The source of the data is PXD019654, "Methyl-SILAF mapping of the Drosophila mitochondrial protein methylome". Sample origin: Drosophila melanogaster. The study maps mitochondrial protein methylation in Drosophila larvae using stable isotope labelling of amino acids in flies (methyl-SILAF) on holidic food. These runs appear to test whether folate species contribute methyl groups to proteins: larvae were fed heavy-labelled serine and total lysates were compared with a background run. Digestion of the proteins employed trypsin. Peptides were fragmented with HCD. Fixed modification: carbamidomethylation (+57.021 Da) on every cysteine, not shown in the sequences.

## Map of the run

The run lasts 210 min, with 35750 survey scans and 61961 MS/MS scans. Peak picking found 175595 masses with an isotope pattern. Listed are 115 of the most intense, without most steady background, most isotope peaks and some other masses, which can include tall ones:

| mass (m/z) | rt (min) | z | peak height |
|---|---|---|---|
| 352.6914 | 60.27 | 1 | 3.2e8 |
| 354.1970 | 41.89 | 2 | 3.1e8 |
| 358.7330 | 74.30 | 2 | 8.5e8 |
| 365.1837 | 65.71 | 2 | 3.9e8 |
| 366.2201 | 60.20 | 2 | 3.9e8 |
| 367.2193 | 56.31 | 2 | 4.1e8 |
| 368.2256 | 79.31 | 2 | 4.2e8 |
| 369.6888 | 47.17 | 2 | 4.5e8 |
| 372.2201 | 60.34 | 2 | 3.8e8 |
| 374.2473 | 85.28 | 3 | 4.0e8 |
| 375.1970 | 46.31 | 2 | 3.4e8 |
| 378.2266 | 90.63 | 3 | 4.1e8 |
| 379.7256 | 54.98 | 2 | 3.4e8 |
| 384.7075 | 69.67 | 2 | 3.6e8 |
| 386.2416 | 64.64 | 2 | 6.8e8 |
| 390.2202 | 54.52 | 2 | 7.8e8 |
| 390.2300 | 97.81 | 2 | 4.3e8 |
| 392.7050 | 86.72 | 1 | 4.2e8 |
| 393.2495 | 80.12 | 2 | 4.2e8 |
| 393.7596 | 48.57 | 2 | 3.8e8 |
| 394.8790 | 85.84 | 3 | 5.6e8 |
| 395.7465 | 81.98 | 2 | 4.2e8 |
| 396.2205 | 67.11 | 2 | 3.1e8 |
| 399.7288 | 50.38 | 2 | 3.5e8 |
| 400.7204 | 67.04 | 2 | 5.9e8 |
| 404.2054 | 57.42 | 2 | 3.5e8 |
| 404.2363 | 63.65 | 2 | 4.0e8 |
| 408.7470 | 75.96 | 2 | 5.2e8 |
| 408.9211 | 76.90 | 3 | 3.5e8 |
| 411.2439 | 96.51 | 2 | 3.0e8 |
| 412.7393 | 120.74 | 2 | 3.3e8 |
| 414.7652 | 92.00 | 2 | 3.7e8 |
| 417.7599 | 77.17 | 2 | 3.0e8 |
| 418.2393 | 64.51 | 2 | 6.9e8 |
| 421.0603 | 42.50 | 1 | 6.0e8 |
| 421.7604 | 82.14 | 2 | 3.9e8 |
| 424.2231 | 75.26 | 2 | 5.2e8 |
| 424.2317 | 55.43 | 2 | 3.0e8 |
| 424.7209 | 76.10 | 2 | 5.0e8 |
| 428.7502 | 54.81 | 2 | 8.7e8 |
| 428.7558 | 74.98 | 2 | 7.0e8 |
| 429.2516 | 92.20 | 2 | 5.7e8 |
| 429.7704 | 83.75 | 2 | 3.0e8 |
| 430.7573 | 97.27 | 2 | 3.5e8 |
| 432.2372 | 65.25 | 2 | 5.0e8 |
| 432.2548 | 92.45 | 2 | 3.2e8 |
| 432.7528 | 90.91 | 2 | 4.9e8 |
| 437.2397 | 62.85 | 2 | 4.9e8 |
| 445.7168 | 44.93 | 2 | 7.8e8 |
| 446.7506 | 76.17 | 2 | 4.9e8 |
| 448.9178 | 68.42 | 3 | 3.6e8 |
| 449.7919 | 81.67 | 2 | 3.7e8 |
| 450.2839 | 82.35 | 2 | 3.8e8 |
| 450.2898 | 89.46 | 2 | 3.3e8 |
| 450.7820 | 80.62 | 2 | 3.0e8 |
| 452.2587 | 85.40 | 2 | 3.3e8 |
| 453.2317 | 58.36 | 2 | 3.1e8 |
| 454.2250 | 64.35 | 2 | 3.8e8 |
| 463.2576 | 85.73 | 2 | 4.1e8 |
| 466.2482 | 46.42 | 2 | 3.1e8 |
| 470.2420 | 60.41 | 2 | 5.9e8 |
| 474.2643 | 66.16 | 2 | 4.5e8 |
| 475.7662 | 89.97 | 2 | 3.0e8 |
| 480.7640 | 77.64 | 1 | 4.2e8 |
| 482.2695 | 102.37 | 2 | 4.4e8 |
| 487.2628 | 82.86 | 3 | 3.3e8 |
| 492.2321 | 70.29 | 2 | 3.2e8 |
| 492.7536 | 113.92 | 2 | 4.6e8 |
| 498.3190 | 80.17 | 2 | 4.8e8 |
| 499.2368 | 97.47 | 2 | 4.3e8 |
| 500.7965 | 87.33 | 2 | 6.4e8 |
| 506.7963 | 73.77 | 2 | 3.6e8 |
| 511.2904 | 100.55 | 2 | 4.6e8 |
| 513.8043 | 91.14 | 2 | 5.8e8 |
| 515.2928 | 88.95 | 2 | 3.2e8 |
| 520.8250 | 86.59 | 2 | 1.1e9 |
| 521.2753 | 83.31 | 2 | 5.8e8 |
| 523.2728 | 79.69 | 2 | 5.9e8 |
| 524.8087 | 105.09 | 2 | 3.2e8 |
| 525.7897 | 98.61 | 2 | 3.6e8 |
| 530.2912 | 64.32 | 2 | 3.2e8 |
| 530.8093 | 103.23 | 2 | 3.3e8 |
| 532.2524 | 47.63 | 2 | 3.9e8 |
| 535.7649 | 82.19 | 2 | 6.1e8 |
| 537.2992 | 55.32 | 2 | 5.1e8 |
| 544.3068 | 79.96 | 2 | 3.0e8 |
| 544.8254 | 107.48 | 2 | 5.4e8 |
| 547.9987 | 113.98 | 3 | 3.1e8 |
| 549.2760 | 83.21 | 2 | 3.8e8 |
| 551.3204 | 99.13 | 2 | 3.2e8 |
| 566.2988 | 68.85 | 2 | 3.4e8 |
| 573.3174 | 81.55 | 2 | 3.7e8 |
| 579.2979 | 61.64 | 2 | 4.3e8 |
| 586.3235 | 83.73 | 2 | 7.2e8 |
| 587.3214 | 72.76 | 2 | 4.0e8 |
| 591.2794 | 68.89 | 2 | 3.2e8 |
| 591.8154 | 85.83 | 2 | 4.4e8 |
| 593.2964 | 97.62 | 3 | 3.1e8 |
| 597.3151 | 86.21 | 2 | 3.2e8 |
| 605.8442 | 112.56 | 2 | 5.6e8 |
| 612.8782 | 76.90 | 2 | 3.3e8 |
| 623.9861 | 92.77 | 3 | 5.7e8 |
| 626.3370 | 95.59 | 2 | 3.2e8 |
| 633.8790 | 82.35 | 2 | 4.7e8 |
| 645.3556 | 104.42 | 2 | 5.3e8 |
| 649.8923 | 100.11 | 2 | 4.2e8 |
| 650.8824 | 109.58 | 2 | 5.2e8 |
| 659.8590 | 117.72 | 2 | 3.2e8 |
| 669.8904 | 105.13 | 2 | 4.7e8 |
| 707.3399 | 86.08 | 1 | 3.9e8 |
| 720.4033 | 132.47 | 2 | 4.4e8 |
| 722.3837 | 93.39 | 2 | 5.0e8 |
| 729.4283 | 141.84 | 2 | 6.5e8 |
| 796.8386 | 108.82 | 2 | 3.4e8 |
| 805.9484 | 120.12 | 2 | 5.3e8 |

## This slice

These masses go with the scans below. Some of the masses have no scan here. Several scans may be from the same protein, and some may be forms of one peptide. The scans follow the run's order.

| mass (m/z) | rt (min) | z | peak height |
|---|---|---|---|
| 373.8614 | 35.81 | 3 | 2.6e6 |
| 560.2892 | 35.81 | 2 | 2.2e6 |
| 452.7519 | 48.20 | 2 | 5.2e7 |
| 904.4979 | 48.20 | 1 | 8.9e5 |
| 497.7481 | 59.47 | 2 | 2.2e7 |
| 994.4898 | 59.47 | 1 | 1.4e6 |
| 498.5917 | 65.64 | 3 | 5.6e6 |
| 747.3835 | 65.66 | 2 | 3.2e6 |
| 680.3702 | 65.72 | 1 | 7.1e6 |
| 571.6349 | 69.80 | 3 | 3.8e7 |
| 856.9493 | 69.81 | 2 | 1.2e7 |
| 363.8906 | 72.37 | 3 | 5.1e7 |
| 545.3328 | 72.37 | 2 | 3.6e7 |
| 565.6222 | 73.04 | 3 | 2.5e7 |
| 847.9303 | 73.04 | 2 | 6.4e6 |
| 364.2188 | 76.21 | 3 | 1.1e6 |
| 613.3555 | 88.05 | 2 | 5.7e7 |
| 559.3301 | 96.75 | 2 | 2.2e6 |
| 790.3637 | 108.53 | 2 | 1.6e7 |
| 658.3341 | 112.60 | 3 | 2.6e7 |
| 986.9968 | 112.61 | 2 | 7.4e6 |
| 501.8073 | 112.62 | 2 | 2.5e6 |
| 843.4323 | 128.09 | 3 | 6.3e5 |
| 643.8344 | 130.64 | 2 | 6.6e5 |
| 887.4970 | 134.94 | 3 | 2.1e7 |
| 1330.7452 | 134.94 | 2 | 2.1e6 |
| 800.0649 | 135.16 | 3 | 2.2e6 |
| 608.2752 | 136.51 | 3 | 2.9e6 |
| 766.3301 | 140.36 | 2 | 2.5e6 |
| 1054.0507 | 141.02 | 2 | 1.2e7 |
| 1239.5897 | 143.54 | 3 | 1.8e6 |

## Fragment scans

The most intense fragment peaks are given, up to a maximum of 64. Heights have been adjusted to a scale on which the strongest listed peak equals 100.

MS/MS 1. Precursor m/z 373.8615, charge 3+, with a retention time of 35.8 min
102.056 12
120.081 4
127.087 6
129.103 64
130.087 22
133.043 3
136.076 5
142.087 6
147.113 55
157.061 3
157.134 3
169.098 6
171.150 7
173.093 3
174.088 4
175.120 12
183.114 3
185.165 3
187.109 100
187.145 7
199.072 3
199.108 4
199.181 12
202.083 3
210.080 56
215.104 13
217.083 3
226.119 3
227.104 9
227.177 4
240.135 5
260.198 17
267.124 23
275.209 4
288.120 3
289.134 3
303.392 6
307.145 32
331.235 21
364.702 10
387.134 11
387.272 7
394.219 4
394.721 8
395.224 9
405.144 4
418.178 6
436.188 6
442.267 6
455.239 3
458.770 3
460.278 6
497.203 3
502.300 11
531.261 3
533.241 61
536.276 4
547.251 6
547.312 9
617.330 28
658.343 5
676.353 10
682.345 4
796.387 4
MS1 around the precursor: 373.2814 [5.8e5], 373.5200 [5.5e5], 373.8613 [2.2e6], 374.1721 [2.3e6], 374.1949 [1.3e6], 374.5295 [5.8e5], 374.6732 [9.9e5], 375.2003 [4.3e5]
Marked peaks:
m/z 102.06: immonium E
m/z 129.10: y1-H2O
m/z 130.09: y1-NH3
m/z 147.11: y1
m/z 174.09: a2
m/z 202.08: b2
m/z 260.20: y2
m/z 288.12: internal SEA
m/z 331.24: y3
m/z 394.22: y7-NH3^2+
m/z 442.27: y4-H2O
m/z 460.28: y4
m/z 547.31: y5
m/z 658.34: y6-H2O
m/z 676.35: y6
Proposed sequence: NSNKESEALK - 99%

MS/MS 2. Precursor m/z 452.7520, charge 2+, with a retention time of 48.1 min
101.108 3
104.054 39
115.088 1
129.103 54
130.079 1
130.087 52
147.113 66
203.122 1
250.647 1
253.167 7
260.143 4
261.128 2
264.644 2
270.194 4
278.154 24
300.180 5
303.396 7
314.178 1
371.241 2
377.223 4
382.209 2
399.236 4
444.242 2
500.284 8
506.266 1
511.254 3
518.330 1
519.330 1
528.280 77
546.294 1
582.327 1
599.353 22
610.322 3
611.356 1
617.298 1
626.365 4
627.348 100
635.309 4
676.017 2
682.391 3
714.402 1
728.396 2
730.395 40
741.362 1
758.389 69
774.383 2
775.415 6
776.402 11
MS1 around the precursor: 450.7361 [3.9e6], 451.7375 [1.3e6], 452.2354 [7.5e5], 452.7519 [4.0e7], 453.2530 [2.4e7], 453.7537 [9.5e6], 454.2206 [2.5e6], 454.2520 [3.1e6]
Marked peaks:
m/z 101.11: immonium K
m/z 104.05: immonium M
m/z 129.10: y1-H2O
m/z 130.09: y1-NH3
m/z 147.11: y1
m/z 253.17: b2-NH3
m/z 260.14: y2-H2O
m/z 261.13: y2-NH3
m/z 264.64: b4^2+
m/z 270.19: b2
m/z 278.15: y2
m/z 314.18: b5^2+
m/z 371.24: a3
m/z 377.22: y3
m/z 382.21: b3-NH3
m/z 399.24: b3
m/z 444.24: precursor-NH3^2+
m/z 500.28: a4
m/z 506.27: y4
m/z 511.25: b4-NH3
m/z 528.28: b4
m/z 599.35: a5
m/z 610.32: b5-NH3
m/z 617.30: y5-H2O
m/z 627.35: b5
m/z 635.31: y5
m/z 730.40: a6
m/z 741.36: b6-NH3
m/z 758.39: b6
m/z 774.38: y6-NH3
Proposed sequence: LREEVMK - 99%

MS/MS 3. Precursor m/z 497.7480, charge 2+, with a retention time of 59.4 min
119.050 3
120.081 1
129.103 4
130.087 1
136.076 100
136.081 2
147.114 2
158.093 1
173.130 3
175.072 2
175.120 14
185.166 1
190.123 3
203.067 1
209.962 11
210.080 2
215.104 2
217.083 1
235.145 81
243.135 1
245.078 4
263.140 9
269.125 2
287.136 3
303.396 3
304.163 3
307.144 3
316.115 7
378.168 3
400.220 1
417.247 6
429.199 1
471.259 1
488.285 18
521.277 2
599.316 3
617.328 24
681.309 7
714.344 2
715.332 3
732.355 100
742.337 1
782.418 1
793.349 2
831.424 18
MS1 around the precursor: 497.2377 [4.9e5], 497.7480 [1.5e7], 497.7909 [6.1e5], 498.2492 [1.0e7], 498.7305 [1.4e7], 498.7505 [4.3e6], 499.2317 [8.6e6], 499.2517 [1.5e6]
Marked peaks:
m/z 136.08: immonium Y
m/z 158.09: y1-NH3
m/z 175.12: y1
m/z 215.10: internal VD
m/z 217.08: internal DE-CO
m/z 235.15: a2
m/z 243.14: internal IE
m/z 245.08: internal DE
m/z 263.14: b2
m/z 287.14: y2-NH3
m/z 304.16: y2
m/z 316.12: internal DEA
m/z 378.17: b3
m/z 400.22: y3-NH3
m/z 417.25: y3
m/z 429.20: internal DEAI
m/z 471.26: y4-NH3
m/z 488.29: y4
m/z 599.32: y5-H2O
m/z 617.33: y5
m/z 714.34: y6-H2O
m/z 715.33: y6-NH3
m/z 732.36: y6
m/z 831.42: y7
Proposed sequence: YVDEAIER - 99%

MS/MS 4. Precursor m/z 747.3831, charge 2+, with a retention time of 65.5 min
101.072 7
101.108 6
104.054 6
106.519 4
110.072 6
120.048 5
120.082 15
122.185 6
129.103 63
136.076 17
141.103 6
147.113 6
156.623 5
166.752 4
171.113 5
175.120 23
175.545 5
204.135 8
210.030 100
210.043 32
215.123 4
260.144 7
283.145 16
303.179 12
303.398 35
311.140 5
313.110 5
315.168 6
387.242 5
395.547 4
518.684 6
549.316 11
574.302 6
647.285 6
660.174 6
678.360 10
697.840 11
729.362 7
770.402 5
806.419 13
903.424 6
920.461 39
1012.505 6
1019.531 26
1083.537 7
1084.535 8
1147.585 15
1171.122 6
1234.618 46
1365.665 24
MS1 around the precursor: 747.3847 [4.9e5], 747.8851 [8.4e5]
Marked peaks:
m/z 101.07: immonium Q
m/z 101.11: a1
m/z 104.05: immonium M
m/z 120.08: immonium F
m/z 175.12: y1
m/z 260.14: b2
m/z 303.18: y2
m/z 315.17: internal SQV
m/z 549.32: y4
m/z 574.30: b5
m/z 678.36: y5
m/z 806.42: y6
m/z 920.46: y7
m/z 1019.53: y8
m/z 1147.59: y9
m/z 1234.62: y10
m/z 1365.67: y11
Proposed sequence: KMSQVNQEFVQR - 99%

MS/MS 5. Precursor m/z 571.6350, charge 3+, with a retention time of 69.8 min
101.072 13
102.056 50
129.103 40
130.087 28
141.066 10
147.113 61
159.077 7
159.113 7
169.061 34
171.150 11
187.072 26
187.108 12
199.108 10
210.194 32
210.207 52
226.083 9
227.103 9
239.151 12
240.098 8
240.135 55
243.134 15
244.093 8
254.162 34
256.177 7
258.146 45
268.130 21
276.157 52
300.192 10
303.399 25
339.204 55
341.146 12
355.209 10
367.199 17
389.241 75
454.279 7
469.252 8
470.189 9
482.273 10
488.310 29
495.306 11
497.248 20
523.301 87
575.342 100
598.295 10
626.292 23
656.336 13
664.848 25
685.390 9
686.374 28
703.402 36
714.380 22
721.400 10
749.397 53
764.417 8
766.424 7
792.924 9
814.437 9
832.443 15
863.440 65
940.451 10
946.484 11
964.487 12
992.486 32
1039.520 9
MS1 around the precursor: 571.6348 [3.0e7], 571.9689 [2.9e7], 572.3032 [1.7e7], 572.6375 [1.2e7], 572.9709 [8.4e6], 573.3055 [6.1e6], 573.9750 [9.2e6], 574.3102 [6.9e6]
Marked peaks:
m/z 101.07: immonium Q
m/z 102.06: a1
m/z 129.10: y1-H2O
m/z 130.09: y1-NH3
m/z 147.11: y1
m/z 159.08: a2
m/z 159.11: internal SV-CO
m/z 169.06: b2-H2O
m/z 187.07: b2
m/z 187.11: internal SV
m/z 199.11: internal PE-CO
m/z 226.08: internal EN-H2O
m/z 227.10: internal PE
m/z 243.13: internal LE
m/z 244.09: internal EN
m/z 254.16: internal RP
m/z 256.18: internal VR
m/z 258.15: a3
m/z 268.13: b3-H2O
m/z 276.16: y2
m/z 300.19: internal SVL
m/z 341.15: internal PEN
m/z 367.20: b4-H2O
m/z 389.24: y3
m/z 470.19: internal PENE
m/z 482.27: internal VRPE
m/z 488.31: y4
m/z 497.25: internal RPEN
m/z 523.30: b5-H2O
m/z 575.34: y5
m/z 656.34: y11-NH3^2+
m/z 664.85: y11^2+
m/z 685.39: y6-H2O
m/z 686.37: y6-NH3
m/z 703.40: y6
m/z 714.38: y12^2+
m/z 749.40: b7-H2O
m/z 814.44: y7-H2O
m/z 832.44: y7
m/z 863.44: b8-H2O
m/z 946.48: y8
m/z 992.49: b9-H2O
Proposed sequence: EGVVRPENEQSVLEK - 99%

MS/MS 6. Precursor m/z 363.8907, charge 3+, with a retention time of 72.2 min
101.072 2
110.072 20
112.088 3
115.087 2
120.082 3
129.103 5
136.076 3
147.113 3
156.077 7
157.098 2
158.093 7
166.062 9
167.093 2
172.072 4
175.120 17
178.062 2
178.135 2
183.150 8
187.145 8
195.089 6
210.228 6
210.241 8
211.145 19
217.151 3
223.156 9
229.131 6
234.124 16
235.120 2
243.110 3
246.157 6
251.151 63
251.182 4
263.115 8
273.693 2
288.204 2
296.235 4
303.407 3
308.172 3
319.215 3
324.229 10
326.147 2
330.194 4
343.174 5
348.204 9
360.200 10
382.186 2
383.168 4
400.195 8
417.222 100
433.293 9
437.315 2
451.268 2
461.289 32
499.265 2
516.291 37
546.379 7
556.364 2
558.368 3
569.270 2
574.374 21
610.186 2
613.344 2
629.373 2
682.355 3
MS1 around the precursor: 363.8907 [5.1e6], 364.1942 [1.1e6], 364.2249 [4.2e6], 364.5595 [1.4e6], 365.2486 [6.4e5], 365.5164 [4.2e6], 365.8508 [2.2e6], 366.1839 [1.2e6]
Marked peaks:
m/z 110.07: immonium H
m/z 112.09: immonium R-NH3
m/z 129.10: internal VG-CO
m/z 157.10: internal VG
m/z 158.09: y1-NH3
m/z 172.07: internal GN
m/z 175.12: y1
m/z 183.15: internal PL-CO
m/z 211.15: internal PL
m/z 223.16: a2
m/z 229.13: y2-NH3
m/z 235.12: internal HP
m/z 243.11: internal GNA
m/z 246.16: y2
m/z 251.15: b2
m/z 324.23: internal PLI
m/z 330.19: b3-H2O
m/z 343.17: y3-NH3
m/z 348.20: b3
m/z 360.20: y3
m/z 400.20: y4-NH3
m/z 417.22: y4
m/z 433.29: a4
m/z 461.29: b4
m/z 499.27: y5-NH3
m/z 516.29: y5
m/z 546.38: a5
m/z 556.36: b5-H2O
m/z 574.37: b5
m/z 629.37: y6
Proposed sequence: LHPLIVGNAR - 99%

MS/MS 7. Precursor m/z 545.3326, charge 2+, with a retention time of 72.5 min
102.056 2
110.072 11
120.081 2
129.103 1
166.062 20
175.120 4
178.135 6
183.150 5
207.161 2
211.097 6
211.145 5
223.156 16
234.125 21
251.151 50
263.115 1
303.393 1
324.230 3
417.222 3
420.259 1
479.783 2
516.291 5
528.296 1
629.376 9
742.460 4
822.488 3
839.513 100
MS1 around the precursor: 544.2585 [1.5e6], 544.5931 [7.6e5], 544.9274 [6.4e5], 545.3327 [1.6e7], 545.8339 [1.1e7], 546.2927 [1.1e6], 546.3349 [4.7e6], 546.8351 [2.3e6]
Same neutral mass as scan 6, in a different charge state and at about the same time. Recurring here: scan 6's b2, y1, y4, y5 and y6.
Marked peaks:
m/z 110.07: immonium H
m/z 175.12: y1
m/z 183.15: internal PL-CO
m/z 211.15: internal PL
m/z 223.16: a2
m/z 251.15: b2
m/z 324.23: internal PLI
m/z 417.22: y4
m/z 420.26: y8^2+
m/z 516.29: y5
m/z 629.38: y6
m/z 742.46: y7
m/z 822.49: y8-NH3
m/z 839.51: y8
Proposed sequence: LHPLIVGNAR - 99%

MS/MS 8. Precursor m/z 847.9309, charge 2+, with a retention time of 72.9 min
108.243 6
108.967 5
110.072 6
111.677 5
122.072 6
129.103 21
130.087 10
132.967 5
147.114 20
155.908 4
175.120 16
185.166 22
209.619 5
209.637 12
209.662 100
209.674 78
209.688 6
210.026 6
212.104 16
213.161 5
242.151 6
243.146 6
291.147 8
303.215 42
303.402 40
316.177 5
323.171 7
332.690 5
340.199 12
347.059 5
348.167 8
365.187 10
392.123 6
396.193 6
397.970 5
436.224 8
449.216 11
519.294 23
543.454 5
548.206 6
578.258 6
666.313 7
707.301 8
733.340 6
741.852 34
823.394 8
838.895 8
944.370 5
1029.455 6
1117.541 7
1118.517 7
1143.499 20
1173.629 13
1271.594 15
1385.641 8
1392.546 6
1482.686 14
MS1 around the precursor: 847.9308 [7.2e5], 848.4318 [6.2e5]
Marked peaks:
m/z 129.10: y1-H2O
m/z 130.09: y1-NH3
m/z 147.11: y1
m/z 185.17: a2
m/z 213.16: b2
m/z 340.20: internal PNK
m/z 365.19: y3
m/z 436.22: y4
m/z 666.31: y6
m/z 733.34: y13-NH3^2+
m/z 741.85: y13^2+
m/z 1029.46: y9
m/z 1143.50: y10
m/z 1271.59: y11
m/z 1385.64: y12
m/z 1482.69: y13
Proposed sequence: VLPNKNSEFTEASMK - 99%

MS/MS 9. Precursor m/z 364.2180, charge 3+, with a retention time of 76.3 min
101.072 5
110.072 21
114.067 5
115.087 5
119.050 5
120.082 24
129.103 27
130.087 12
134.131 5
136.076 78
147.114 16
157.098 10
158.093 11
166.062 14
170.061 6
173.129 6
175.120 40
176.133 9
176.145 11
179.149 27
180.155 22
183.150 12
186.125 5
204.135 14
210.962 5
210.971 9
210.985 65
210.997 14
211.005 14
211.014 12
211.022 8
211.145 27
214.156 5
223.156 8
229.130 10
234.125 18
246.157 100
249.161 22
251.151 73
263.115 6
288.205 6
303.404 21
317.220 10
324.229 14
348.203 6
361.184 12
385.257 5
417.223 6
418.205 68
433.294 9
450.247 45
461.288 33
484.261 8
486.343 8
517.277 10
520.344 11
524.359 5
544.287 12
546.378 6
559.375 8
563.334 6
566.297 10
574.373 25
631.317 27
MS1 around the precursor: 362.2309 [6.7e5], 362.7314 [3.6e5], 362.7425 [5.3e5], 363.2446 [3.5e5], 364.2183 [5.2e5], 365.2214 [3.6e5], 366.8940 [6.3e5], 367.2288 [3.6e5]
Relative to scan 7, the neutral mass is about 0.98 Da heavier. The peaks in common include scan 7's b2 and y1. Moved by the same mass: scan 7's y4 to 418.21, y5 to 517.28.
Marked peaks:
m/z 110.07: immonium H
m/z 158.09: y1-NH3
m/z 175.12: y1
m/z 223.16: a2
m/z 229.13: y2-NH3
m/z 246.16: y2
m/z 251.15: b2
m/z 324.23: internal PLI
m/z 348.20: b3
m/z 361.18: y3
m/z 418.21: y4
m/z 433.29: a4
m/z 461.29: b4
m/z 517.28: y5
m/z 546.38: a5
m/z 574.37: b5
Proposed sequence: LHPLIVGN[Deamidated]AR - 99%

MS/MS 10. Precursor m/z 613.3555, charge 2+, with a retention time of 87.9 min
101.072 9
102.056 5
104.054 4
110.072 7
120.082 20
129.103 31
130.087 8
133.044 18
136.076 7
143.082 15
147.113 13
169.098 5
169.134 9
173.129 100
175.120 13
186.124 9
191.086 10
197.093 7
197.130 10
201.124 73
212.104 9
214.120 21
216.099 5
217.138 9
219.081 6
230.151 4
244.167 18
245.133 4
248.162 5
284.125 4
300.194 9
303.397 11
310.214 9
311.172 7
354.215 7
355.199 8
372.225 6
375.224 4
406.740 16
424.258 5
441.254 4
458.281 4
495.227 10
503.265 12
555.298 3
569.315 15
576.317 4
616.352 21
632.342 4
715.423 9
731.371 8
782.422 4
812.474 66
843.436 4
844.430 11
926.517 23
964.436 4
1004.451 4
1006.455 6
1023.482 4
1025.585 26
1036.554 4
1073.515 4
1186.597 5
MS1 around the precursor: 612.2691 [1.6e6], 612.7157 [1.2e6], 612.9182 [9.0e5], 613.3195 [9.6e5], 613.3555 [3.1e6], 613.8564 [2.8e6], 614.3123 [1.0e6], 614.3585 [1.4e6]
Marked peaks:
m/z 101.07: immonium Q
m/z 104.05: immonium M
m/z 129.10: y1-H2O
m/z 130.09: y1-NH3
m/z 147.11: y1
m/z 169.13: internal PV-CO
m/z 173.13: a2
m/z 186.12: internal VN-CO
m/z 197.13: internal PV
m/z 201.12: b2
m/z 212.10: internal NP
m/z 214.12: internal VN
m/z 217.14: internal LM-CO
m/z 244.17: y2
m/z 245.13: internal LM
m/z 300.19: b3
m/z 310.21: internal PVL
m/z 311.17: internal VNP
m/z 354.22: y3-H2O
m/z 355.20: y3-NH3
m/z 372.23: y3
m/z 406.74: y7^2+
m/z 424.26: internal NPVL
m/z 441.25: internal PVLM
m/z 503.27: y4
m/z 569.32: internal PVLMQ
m/z 616.35: y5
m/z 715.42: y6
m/z 812.47: y7
m/z 926.52: y8
m/z 1025.59: y9
Proposed sequence: TVVNPVLMQPK - 60%; or SIVNPVLMQPK - 35%

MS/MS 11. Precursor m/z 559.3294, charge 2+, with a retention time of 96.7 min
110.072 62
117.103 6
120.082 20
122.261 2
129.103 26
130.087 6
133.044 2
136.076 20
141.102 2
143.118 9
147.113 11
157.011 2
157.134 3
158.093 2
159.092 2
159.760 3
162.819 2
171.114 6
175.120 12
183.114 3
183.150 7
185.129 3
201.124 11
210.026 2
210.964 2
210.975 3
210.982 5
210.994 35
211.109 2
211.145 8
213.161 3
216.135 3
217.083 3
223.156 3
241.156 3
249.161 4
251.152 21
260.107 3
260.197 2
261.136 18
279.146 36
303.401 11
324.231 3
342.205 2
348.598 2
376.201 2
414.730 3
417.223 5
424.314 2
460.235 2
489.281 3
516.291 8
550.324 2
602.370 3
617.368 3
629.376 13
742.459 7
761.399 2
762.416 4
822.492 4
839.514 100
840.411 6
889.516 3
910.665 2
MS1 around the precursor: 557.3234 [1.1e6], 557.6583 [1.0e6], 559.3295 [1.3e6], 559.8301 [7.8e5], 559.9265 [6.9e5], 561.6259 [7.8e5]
Relative to scan 7, this peptide measures about 27.99 Da heavier. Recurring here: that scan's y1, y4, y5, y6, y7 and y8. Moved by the same mass: scan 7's b2 to 279.15.
Marked peaks:
m/z 110.07: immonium H
m/z 158.09: y1-NH3
m/z 175.12: y1
m/z 183.15: internal PL-CO
m/z 211.15: internal PL
m/z 213.16: internal IV
m/z 251.15: a2
m/z 261.14: b2-H2O
m/z 279.15: b2
m/z 324.23: internal PLI
m/z 376.20: b3
m/z 417.22: y4
m/z 489.28: b4
m/z 516.29: y5
m/z 550.32: precursor-H2O^2+
m/z 602.37: b5
m/z 629.38: y6
m/z 742.46: y7
m/z 822.49: y8-NH3
m/z 839.51: y8
Proposed sequence: [Formyl]-LHPLIVGNAR - 80%; or none of these - 20%

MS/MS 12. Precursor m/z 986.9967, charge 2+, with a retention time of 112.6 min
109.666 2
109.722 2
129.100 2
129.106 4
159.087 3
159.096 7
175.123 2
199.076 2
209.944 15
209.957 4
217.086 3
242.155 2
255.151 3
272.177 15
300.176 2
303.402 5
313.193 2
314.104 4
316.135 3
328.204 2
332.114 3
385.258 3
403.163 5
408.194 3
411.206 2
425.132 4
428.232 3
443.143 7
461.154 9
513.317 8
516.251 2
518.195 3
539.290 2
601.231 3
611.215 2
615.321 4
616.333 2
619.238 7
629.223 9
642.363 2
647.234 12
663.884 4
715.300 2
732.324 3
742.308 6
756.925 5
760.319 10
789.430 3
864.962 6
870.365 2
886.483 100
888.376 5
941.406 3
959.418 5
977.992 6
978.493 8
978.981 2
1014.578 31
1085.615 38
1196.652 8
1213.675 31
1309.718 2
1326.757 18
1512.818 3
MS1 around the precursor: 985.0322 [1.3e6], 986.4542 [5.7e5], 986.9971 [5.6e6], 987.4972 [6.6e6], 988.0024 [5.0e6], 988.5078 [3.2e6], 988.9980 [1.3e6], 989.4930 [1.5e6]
Marked peaks:
m/z 332.11: b3
m/z 385.26: y3
m/z 403.16: internal SEW
m/z 428.23: internal WLQ
m/z 443.14: b4-H2O
m/z 461.15: b4
m/z 513.32: y4
m/z 516.25: internal SEWL
m/z 518.20: internal DSEW
m/z 615.32: internal PFEQI
m/z 619.24: a5
m/z 629.22: b5-H2O
m/z 642.36: y5
m/z 647.23: b5
m/z 663.88: y11^2+
m/z 732.32: a6
m/z 742.31: b6-H2O
m/z 756.93: y12^2+
m/z 760.32: b6
m/z 789.43: y6
m/z 864.96: y14^2+
m/z 870.37: b7-H2O
m/z 886.48: y7
m/z 888.38: b7
m/z 941.41: b8-H2O
m/z 959.42: b8
m/z 977.99: precursor-H2O^2+
m/z 978.49: precursor-NH3^2+
m/z 1014.58: y8
m/z 1085.62: y9
m/z 1196.65: y10-NH3
m/z 1213.68: y10
m/z 1326.76: y11
Proposed sequence: EDSEWLQAKPFEQIPR - 99%

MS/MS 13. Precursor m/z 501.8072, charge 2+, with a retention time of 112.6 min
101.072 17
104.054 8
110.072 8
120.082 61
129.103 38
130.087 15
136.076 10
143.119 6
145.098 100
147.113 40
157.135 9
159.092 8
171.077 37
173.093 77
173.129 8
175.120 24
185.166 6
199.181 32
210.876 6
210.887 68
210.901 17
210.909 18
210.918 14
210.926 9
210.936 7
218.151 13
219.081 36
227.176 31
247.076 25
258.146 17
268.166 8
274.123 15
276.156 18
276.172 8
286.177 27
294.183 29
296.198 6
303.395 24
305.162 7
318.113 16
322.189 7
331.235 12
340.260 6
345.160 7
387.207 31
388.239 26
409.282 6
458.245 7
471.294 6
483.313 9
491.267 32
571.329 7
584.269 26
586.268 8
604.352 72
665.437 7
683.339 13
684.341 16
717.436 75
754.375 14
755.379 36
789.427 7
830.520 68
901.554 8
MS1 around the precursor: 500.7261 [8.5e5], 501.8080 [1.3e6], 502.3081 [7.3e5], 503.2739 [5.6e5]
Marked peaks:
m/z 129.10: y1-H2O
m/z 130.09: y1-NH3
m/z 145.10: a2
m/z 147.11: y1
m/z 173.09: b2
m/z 218.15: y2
m/z 268.17: b3-H2O
m/z 286.18: b3
m/z 331.24: y3
m/z 340.26: internal LLL
m/z 345.16: internal CLA
m/z 387.21: internal LLC
m/z 458.25: internal LCLA
m/z 491.27: y4
m/z 604.35: y5
m/z 717.44: y6
m/z 830.52: y7
m/z 901.55: y8
Proposed sequence: TALLLCLAK - 99%

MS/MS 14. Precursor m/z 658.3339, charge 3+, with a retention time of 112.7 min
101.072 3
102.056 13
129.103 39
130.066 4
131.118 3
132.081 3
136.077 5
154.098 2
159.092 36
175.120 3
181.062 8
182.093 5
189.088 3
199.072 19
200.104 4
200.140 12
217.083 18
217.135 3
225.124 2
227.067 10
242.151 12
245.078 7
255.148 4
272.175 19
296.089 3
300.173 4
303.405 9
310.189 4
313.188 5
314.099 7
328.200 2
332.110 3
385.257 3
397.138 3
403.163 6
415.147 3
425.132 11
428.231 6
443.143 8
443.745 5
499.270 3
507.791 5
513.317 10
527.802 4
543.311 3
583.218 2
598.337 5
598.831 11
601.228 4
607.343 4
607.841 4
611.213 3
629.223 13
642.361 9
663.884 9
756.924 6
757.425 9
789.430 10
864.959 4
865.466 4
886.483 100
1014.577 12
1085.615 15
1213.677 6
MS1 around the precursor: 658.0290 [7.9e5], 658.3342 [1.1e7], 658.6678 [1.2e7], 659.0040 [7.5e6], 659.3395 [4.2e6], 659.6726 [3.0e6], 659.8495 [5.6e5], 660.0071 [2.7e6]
The same neutral mass as scan 12, at another charge and at about the same time. The peaks in common include that scan's y6, y7, y8, y9, y10, y11^2+, y12^2+ and y14^2+.
Marked peaks:
m/z 101.07: immonium Q
m/z 102.06: a1
m/z 159.09: immonium W
m/z 175.12: y1
m/z 200.10: internal QA
m/z 200.14: internal AK
m/z 217.08: a2
m/z 227.07: b2-H2O
m/z 242.15: internal LQ
m/z 245.08: b2
m/z 255.15: y2-NH3
m/z 272.18: y2
m/z 300.17: internal WL
m/z 313.19: internal LQA
m/z 314.10: b3-H2O
m/z 328.20: internal QAK
m/z 332.11: b3
m/z 385.26: y3
m/z 403.16: internal SEW
m/z 428.23: internal WLQ
m/z 443.14: b4-H2O
m/z 443.75: y7^2+
m/z 499.27: internal WLQA
m/z 507.79: y8^2+
m/z 513.32: y4
m/z 543.31: y9^2+
m/z 598.34: y10-H2O^2+
m/z 598.83: y10-NH3^2+
m/z 607.34: y10^2+
m/z 607.84: y10^2+ iso1
m/z 629.22: b5-H2O
m/z 642.36: y5
m/z 663.88: y11^2+
m/z 756.92: y12^2+
m/z 757.43: y12^2+ iso1
m/z 789.43: y6
m/z 864.96: y14^2+
m/z 865.47: y14^2+ iso1
m/z 886.48: y7
m/z 1014.58: y8
m/z 1085.62: y9
m/z 1213.68: y10
Proposed sequence: EDSEWLQAKPFEQIPR - 99%

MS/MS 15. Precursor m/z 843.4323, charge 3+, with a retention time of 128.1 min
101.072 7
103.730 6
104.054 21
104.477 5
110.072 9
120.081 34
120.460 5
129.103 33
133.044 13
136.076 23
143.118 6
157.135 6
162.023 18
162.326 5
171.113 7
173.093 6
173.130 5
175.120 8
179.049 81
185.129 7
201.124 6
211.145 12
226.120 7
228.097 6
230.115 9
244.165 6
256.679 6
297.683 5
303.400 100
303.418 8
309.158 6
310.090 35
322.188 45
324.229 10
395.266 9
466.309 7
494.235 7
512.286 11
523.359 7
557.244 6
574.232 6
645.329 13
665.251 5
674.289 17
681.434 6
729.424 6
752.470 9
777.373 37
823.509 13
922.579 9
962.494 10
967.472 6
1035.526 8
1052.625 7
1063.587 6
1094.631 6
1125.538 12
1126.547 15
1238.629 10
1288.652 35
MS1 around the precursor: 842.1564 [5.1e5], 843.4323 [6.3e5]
Marked peaks:
m/z 101.07: immonium Q
m/z 104.05: immonium M
m/z 120.08: immonium F
m/z 136.08: immonium Y
m/z 175.12: y1
m/z 226.12: b2-H2O
m/z 322.19: y2
m/z 494.24: y4
m/z 512.29: internal PTQGK
m/z 777.37: y6
m/z 962.49: y8
m/z 1125.54: b10
m/z 1126.55: b10 iso1
m/z 1238.63: b11
m/z 1288.65: y11
Proposed sequence: KDFYQGVMGVIPTQGKPWGDFR via the M+2 peak - 90%

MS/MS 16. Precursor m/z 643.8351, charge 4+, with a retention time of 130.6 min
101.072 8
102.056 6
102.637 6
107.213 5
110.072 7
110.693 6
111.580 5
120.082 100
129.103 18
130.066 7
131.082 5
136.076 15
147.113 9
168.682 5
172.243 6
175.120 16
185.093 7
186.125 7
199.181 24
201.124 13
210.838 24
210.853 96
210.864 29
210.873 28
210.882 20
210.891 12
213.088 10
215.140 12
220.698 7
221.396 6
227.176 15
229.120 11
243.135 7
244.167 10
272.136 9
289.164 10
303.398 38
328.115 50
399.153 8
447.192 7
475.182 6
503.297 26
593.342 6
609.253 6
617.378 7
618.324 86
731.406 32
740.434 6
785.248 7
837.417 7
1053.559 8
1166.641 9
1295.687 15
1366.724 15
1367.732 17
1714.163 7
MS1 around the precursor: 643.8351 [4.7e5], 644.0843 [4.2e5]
Marked peaks:
m/z 102.06: immonium E
m/z 120.08: immonium F
m/z 175.12: y1
m/z 199.18: a2
m/z 227.18: b2
m/z 272.14: y2-NH3
m/z 289.16: y2
m/z 328.12: internal DPD
m/z 399.15: internal APDD
m/z 475.18: internal PDDF
m/z 503.30: y4
m/z 618.32: y5
m/z 731.41: y6
m/z 740.43: b6
m/z 1053.56: b9
m/z 1166.64: b10
m/z 1295.69: b11
m/z 1366.72: b12
m/z 1367.73: b12 iso1
Proposed sequence: ILELRDPDTLEAPDDFIDTINR via the M+1 peak - 99%

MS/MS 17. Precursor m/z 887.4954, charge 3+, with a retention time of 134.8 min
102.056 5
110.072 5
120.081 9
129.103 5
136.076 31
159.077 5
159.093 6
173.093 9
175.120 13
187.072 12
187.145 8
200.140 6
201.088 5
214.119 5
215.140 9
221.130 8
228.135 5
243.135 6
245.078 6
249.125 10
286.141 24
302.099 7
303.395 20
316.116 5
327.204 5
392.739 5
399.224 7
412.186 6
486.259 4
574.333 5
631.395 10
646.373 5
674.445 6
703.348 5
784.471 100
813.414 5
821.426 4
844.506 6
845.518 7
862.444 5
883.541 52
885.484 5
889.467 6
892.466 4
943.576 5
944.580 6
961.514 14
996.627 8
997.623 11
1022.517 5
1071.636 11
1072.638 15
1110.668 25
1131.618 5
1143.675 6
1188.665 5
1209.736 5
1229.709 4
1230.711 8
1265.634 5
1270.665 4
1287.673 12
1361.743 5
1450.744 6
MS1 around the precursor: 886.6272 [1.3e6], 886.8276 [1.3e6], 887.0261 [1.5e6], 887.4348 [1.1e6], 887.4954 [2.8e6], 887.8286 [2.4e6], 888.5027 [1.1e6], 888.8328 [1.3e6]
Marked peaks:
m/z 136.08: immonium Y
m/z 159.08: a2
m/z 175.12: y1
m/z 187.07: b2
m/z 187.15: internal LT-CO
m/z 200.14: internal NI-CO
m/z 214.12: internal VN
m/z 215.14: internal LT
m/z 228.14: internal NI
m/z 286.14: b3
m/z 327.20: internal VNI
m/z 392.74: y7^2+
m/z 399.22: b4
m/z 486.26: b5
m/z 574.33: y5
m/z 784.47: y7
m/z 862.44: b8
m/z 883.54: y8
m/z 961.51: b9
m/z 996.63: y9
m/z 997.62: y9 iso1
m/z 1110.67: y10
m/z 1209.74: y11
m/z 1287.67: b13
m/z 1450.74: b14
Proposed sequence: DAVLSGYRVPAGTYVNIVPLNALTR via the M+1 peak - 99%

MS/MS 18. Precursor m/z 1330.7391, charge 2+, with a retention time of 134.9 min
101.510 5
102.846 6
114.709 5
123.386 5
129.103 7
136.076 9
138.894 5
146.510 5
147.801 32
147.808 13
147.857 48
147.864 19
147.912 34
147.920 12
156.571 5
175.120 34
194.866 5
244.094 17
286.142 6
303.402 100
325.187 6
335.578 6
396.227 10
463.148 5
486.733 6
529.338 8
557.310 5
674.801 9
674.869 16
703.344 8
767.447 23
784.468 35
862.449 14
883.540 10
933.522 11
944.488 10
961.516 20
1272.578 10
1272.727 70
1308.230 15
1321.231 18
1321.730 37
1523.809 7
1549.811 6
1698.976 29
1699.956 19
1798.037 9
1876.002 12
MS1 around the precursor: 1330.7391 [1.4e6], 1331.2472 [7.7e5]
Marked peaks:
m/z 136.08: immonium Y
m/z 175.12: y1
m/z 286.14: b3
m/z 325.19: internal PLN
m/z 396.23: internal PLNA
m/z 557.31: y5-NH3
m/z 767.45: y7-NH3
m/z 784.47: y7
m/z 862.45: b8
m/z 883.54: y8
m/z 933.52: a9
m/z 944.49: b9-NH3
m/z 961.52: b9
m/z 1272.73: y24^2+
m/z 1321.23: precursor-H2O^2+
m/z 1321.73: precursor-NH3^2+
m/z 1549.81: b15
m/z 1698.98: y16
m/z 1798.04: y17
m/z 1876.00: b18
Proposed sequence: DAVLSGYRVPAGTYVNIVPLNALTR via the M+1 peak - 90%

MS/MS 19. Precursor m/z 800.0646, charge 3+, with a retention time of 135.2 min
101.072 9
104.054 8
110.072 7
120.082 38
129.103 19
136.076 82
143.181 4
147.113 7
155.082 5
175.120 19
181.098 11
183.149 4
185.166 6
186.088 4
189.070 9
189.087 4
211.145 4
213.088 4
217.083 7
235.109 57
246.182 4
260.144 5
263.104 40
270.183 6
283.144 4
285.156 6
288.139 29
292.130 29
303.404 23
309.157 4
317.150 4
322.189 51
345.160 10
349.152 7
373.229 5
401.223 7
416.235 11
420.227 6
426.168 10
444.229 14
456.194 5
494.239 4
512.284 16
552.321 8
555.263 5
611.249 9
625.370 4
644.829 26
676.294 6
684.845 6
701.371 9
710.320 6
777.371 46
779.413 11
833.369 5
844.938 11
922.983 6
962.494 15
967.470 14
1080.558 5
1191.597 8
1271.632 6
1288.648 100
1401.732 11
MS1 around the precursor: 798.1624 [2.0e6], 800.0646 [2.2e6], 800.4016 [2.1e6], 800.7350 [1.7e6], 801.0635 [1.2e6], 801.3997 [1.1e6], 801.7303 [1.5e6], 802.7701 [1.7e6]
Marked peaks:
m/z 101.07: immonium Q
m/z 104.05: immonium M
m/z 120.08: immonium F
m/z 136.08: immonium Y
m/z 175.12: y1
m/z 183.15: internal IP-CO
m/z 186.09: internal QG
m/z 189.07: internal MG
m/z 211.15: internal IP
m/z 235.11: a2
m/z 263.10: b2
m/z 270.18: internal GVI
m/z 285.16: internal QGV
m/z 288.14: internal GVM
m/z 292.13: internal YQ
m/z 322.19: y2
m/z 345.16: internal GVMG
m/z 349.15: internal YQG
m/z 401.22: internal MGVI
m/z 426.17: b3
m/z 444.23: y7-H2O^2+
m/z 494.24: y4
m/z 512.28: internal PTQGK
m/z 611.25: b5
m/z 644.83: y11^2+
m/z 701.37: y12^2+
m/z 710.32: b6
m/z 777.37: y6
m/z 779.41: y14^2+
m/z 844.94: y15^2+
m/z 922.98: y17^2+
m/z 962.49: y8
m/z 1191.60: y10
m/z 1271.63: y11-NH3
m/z 1288.65: y11
m/z 1401.73: y12
Proposed sequence: DFYQGVMGVIPTQGKPWGDFR - 99%

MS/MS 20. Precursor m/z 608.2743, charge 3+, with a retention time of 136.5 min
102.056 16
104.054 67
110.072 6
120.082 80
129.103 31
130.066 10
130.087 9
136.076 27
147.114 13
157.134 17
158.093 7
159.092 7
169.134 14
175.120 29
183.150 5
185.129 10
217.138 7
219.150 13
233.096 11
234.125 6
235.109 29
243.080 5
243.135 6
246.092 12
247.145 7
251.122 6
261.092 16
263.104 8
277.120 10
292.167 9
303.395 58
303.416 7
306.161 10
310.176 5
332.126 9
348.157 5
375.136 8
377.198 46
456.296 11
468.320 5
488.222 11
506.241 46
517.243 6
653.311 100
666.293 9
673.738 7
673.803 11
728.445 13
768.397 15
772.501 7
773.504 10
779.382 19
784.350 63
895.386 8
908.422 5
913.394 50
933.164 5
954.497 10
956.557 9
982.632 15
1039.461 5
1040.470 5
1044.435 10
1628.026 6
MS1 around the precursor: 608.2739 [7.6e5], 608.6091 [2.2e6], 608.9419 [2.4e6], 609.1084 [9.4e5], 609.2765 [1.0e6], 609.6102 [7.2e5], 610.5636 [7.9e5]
Marked peaks:
m/z 102.06: immonium E
m/z 104.05: immonium M
m/z 120.08: immonium F
m/z 136.08: immonium Y
m/z 158.09: y1-NH3
m/z 175.12: y1
m/z 233.10: internal ME-CO
m/z 243.08: internal ME-H2O
m/z 243.14: internal EL
m/z 246.09: internal NM
m/z 261.09: internal ME
m/z 277.12: internal FE
m/z 292.17: b2
m/z 306.16: y2
m/z 332.13: internal EAM
m/z 348.16: internal FEA
m/z 375.14: internal NME
m/z 377.20: y3
m/z 488.22: internal NMEL
m/z 506.24: y4
m/z 653.31: y5
m/z 666.29: b5
m/z 779.38: b6
m/z 784.35: y6
m/z 895.39: y7-H2O
m/z 913.39: y7
m/z 1039.46: b8
m/z 1040.47: b8 iso1
m/z 1044.44: y8
Proposed sequence: YKNMELMEMFEAMR - 99%

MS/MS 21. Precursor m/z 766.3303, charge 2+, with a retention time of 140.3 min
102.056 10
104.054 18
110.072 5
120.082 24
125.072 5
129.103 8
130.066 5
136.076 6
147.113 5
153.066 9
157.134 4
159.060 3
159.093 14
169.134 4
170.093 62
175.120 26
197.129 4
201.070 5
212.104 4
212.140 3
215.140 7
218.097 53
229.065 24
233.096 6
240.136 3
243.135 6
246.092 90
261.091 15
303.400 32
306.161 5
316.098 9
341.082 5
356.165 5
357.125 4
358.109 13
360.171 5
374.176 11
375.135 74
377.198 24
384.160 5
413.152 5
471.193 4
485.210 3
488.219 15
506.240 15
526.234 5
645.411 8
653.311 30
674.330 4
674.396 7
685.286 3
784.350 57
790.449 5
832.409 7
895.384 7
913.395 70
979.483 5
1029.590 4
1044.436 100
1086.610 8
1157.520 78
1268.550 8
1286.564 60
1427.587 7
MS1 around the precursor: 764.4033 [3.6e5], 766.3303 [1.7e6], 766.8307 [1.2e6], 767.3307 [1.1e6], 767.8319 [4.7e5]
Relative to scan 20, this peptide measures about 291.16 Da lighter. Shared peaks include scan 20's y1, y2, y3, y4, y5, y6, y7 and y8. Shifted by that mass: scan 20's b5 to 375.14 (b3 here), b6 to 488.22 (b4 here).
Marked peaks:
m/z 102.06: immonium E
m/z 104.05: immonium M
m/z 120.08: immonium F
m/z 175.12: y1
m/z 215.14: internal EL-CO
m/z 218.10: a2
m/z 229.07: b2-NH3
m/z 233.10: internal ME-CO
m/z 243.14: internal EL
m/z 246.09: b2
m/z 261.09: internal ME
m/z 306.16: y2
m/z 356.17: internal MEL-H2O
m/z 357.13: b3-H2O
m/z 358.11: b3-NH3
m/z 360.17: y3-NH3
m/z 374.18: internal MEL
m/z 375.14: b3
m/z 377.20: y3
m/z 471.19: b4-NH3
m/z 488.22: b4
m/z 506.24: y4
m/z 653.31: y5
m/z 784.35: y6
m/z 895.38: y7-H2O
m/z 913.40: y7
m/z 1044.44: y8
m/z 1157.52: y9
m/z 1268.55: y10-H2O
m/z 1286.56: y10
Proposed sequence: NMELMEMFEAMR - 99%

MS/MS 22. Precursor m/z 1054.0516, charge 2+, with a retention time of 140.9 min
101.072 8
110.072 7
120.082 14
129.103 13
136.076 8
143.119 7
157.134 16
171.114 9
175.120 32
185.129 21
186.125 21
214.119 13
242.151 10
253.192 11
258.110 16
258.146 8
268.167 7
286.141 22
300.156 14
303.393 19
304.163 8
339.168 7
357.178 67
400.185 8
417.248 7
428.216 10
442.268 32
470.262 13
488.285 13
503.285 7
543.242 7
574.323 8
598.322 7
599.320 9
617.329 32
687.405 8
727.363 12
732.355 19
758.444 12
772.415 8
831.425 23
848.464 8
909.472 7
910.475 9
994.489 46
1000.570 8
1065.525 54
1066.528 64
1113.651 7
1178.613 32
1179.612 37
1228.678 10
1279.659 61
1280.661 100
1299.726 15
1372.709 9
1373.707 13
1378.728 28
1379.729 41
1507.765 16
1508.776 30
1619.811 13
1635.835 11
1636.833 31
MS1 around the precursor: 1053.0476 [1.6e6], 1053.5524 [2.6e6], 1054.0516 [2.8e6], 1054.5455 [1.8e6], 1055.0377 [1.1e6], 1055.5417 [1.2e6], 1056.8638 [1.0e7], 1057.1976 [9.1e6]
Marked peaks:
m/z 101.07: immonium Q
m/z 136.08: immonium Y
m/z 143.12: internal GI-CO
m/z 157.13: a2
m/z 171.11: internal GI
m/z 175.12: y1
m/z 185.13: b2
m/z 242.15: internal IQ
m/z 258.11: internal QE
m/z 286.14: internal LDG
m/z 300.16: b3
m/z 304.16: y2
m/z 339.17: b4-H2O
m/z 357.18: b4
m/z 417.25: y3
m/z 428.22: internal GIQE
m/z 442.27: a5
m/z 470.26: b5
m/z 488.29: y4
m/z 598.32: b6
m/z 599.32: y5-H2O
m/z 617.33: y5
m/z 727.36: b7
m/z 732.36: y6
m/z 831.43: y7
m/z 909.47: b9-H2O
m/z 910.48: b9-H2O iso1
m/z 994.49: y8
m/z 1065.53: y9
m/z 1066.53: y9 iso1
m/z 1178.61: y10
m/z 1179.61: y10 iso1
m/z 1279.66: y11
m/z 1280.66: y11 iso1
m/z 1378.73: y12
m/z 1379.73: y12 iso1
m/z 1507.77: y13
m/z 1508.78: y13 iso1
m/z 1635.84: y14
m/z 1636.83: y14 iso1
Proposed sequence: ALDGIQEVTLAYVDEAIER via the M+2 peak - 99%

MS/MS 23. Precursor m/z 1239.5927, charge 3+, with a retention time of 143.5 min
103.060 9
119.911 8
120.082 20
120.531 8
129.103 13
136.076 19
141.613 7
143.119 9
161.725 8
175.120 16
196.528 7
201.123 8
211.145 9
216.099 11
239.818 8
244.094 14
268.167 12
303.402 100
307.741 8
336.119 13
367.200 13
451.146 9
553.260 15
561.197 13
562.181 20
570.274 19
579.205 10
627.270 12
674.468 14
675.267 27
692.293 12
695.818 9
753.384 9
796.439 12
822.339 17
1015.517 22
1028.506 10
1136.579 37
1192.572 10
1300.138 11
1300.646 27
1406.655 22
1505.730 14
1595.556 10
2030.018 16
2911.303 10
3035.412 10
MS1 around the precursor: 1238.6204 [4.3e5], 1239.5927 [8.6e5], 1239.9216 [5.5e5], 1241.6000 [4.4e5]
Marked peaks:
m/z 120.08: immonium F
m/z 136.08: immonium Y
m/z 175.12: y1
m/z 216.10: a2
m/z 244.09: b2
m/z 268.17: internal PGI
m/z 336.12: internal DYG
m/z 451.15: internal DYGD
m/z 561.20: b5-H2O
m/z 562.18: b5-NH3
m/z 570.27: internal PGIMGN
m/z 579.21: b5
m/z 675.27: b6-NH3
m/z 692.29: b6
m/z 796.44: y6
m/z 822.34: b7-NH3
m/z 1015.52: y17^2+
m/z 1136.58: y9
m/z 1300.14: y23^2+
m/z 1300.65: y23^2+ iso1
m/z 2030.02: y17
Proposed sequence: QDYGDIFFMPGIMGNPPFLSTHNPQDFEVVFR via the M+1 peak - 75%; or QDYGDIFFMPGIMGN[Deamidated]PPFLSTHNPQDFEVVFR - 10%

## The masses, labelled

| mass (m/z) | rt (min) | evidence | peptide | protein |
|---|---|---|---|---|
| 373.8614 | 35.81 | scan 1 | NSNKESEALK | Cyp12a4 |
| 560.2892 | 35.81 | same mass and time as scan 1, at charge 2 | NSNKESEALK | Cyp12a4 |
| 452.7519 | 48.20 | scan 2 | LREEVMK | Cyp12a4 (or a close relative) |
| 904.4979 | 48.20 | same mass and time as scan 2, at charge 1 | LREEVMK | Cyp12a4 (or a close relative) |
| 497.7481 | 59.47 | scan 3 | YVDEAIER | Cyp12a4 (or a close relative) |
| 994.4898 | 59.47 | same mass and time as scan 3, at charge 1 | YVDEAIER | Cyp12a4 (or a close relative) |
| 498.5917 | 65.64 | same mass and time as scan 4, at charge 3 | KMSQVNQEFVQR | Cyp12a4 |
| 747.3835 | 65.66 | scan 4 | KMSQVNQEFVQR | Cyp12a4 |
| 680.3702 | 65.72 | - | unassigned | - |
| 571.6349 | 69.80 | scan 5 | EGVVRPENEQSVLEK | Cyp12a4 |
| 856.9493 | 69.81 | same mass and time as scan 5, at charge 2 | EGVVRPENEQSVLEK | Cyp12a4 |
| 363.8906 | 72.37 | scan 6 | LHPLIVGNAR | Cyp12a4 |
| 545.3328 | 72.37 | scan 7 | LHPLIVGNAR | Cyp12a4 |
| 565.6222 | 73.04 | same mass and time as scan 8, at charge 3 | VLPNKNSEFTEASMK | Cyp12a4 |
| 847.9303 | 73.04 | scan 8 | VLPNKNSEFTEASMK | Cyp12a4 |
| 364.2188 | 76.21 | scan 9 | LHPLIVGN[Deamidated]AR | Cyp12a4 |
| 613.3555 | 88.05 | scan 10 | TVVNPVLMQPK (uncertain) | Cyp12a4, if the peptide is right |
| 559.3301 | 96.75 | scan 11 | [Formyl]-LHPLIVGNAR (uncertain) | Cyp12a4, if the peptide is right |
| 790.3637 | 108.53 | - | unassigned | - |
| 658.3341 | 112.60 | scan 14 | EDSEWLQAKPFEQIPR | Cyp12a4 |
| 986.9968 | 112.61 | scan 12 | EDSEWLQAKPFEQIPR | Cyp12a4 |
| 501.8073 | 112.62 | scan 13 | TALLLCLAK | Cyp12a4 (or a close relative) |
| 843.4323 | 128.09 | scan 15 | KDFYQGVMGVIPTQGKPWGDFR via the M+2 peak | Cyp12a4 |
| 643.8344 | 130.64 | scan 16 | ILELRDPDTLEAPDDFIDTINR via the M+1 peak | Cyp12a4 |
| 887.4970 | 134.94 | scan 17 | DAVLSGYRVPAGTYVNIVPLNALTR via the M+1 peak | Cyp12a4 |
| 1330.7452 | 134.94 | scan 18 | DAVLSGYRVPAGTYVNIVPLNALTR via the M+1 peak | Cyp12a4 |
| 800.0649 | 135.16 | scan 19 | DFYQGVMGVIPTQGKPWGDFR | Cyp12a4 |
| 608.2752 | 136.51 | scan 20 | YKNMELMEMFEAMR | Cyp12a4 |
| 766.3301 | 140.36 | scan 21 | NMELMEMFEAMR | Cyp12a4 |
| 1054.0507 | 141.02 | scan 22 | ALDGIQEVTLAYVDEAIER via the M+2 peak | Cyp12a4 |
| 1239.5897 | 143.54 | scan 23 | QDYGDIFFMPGIMGNPPFLSTHNPQDFEVVFR via the M+1 peak (uncertain) | Cyp12a4 |

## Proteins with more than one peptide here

- Scans 1, 2, 3, 4, 5, 6, 7, 8, 9, 12, 13, 14, 15, 16, 17, 18, 19, 20, 21, 22 and 23: 17 peptides of Probable cytochrome P450 12a4, mitochondrial (Cyp12a4, Q9VE00). These scans cover residues 37-52, 69-114, 137-158, 177-210, 230-239, 275-293, 300-314, 343-351, 359-380, 395-404 and 409-433 of its 536 residues. 3 of the peptides could also come from a close relative. Scans 10 and 11 may belong here too.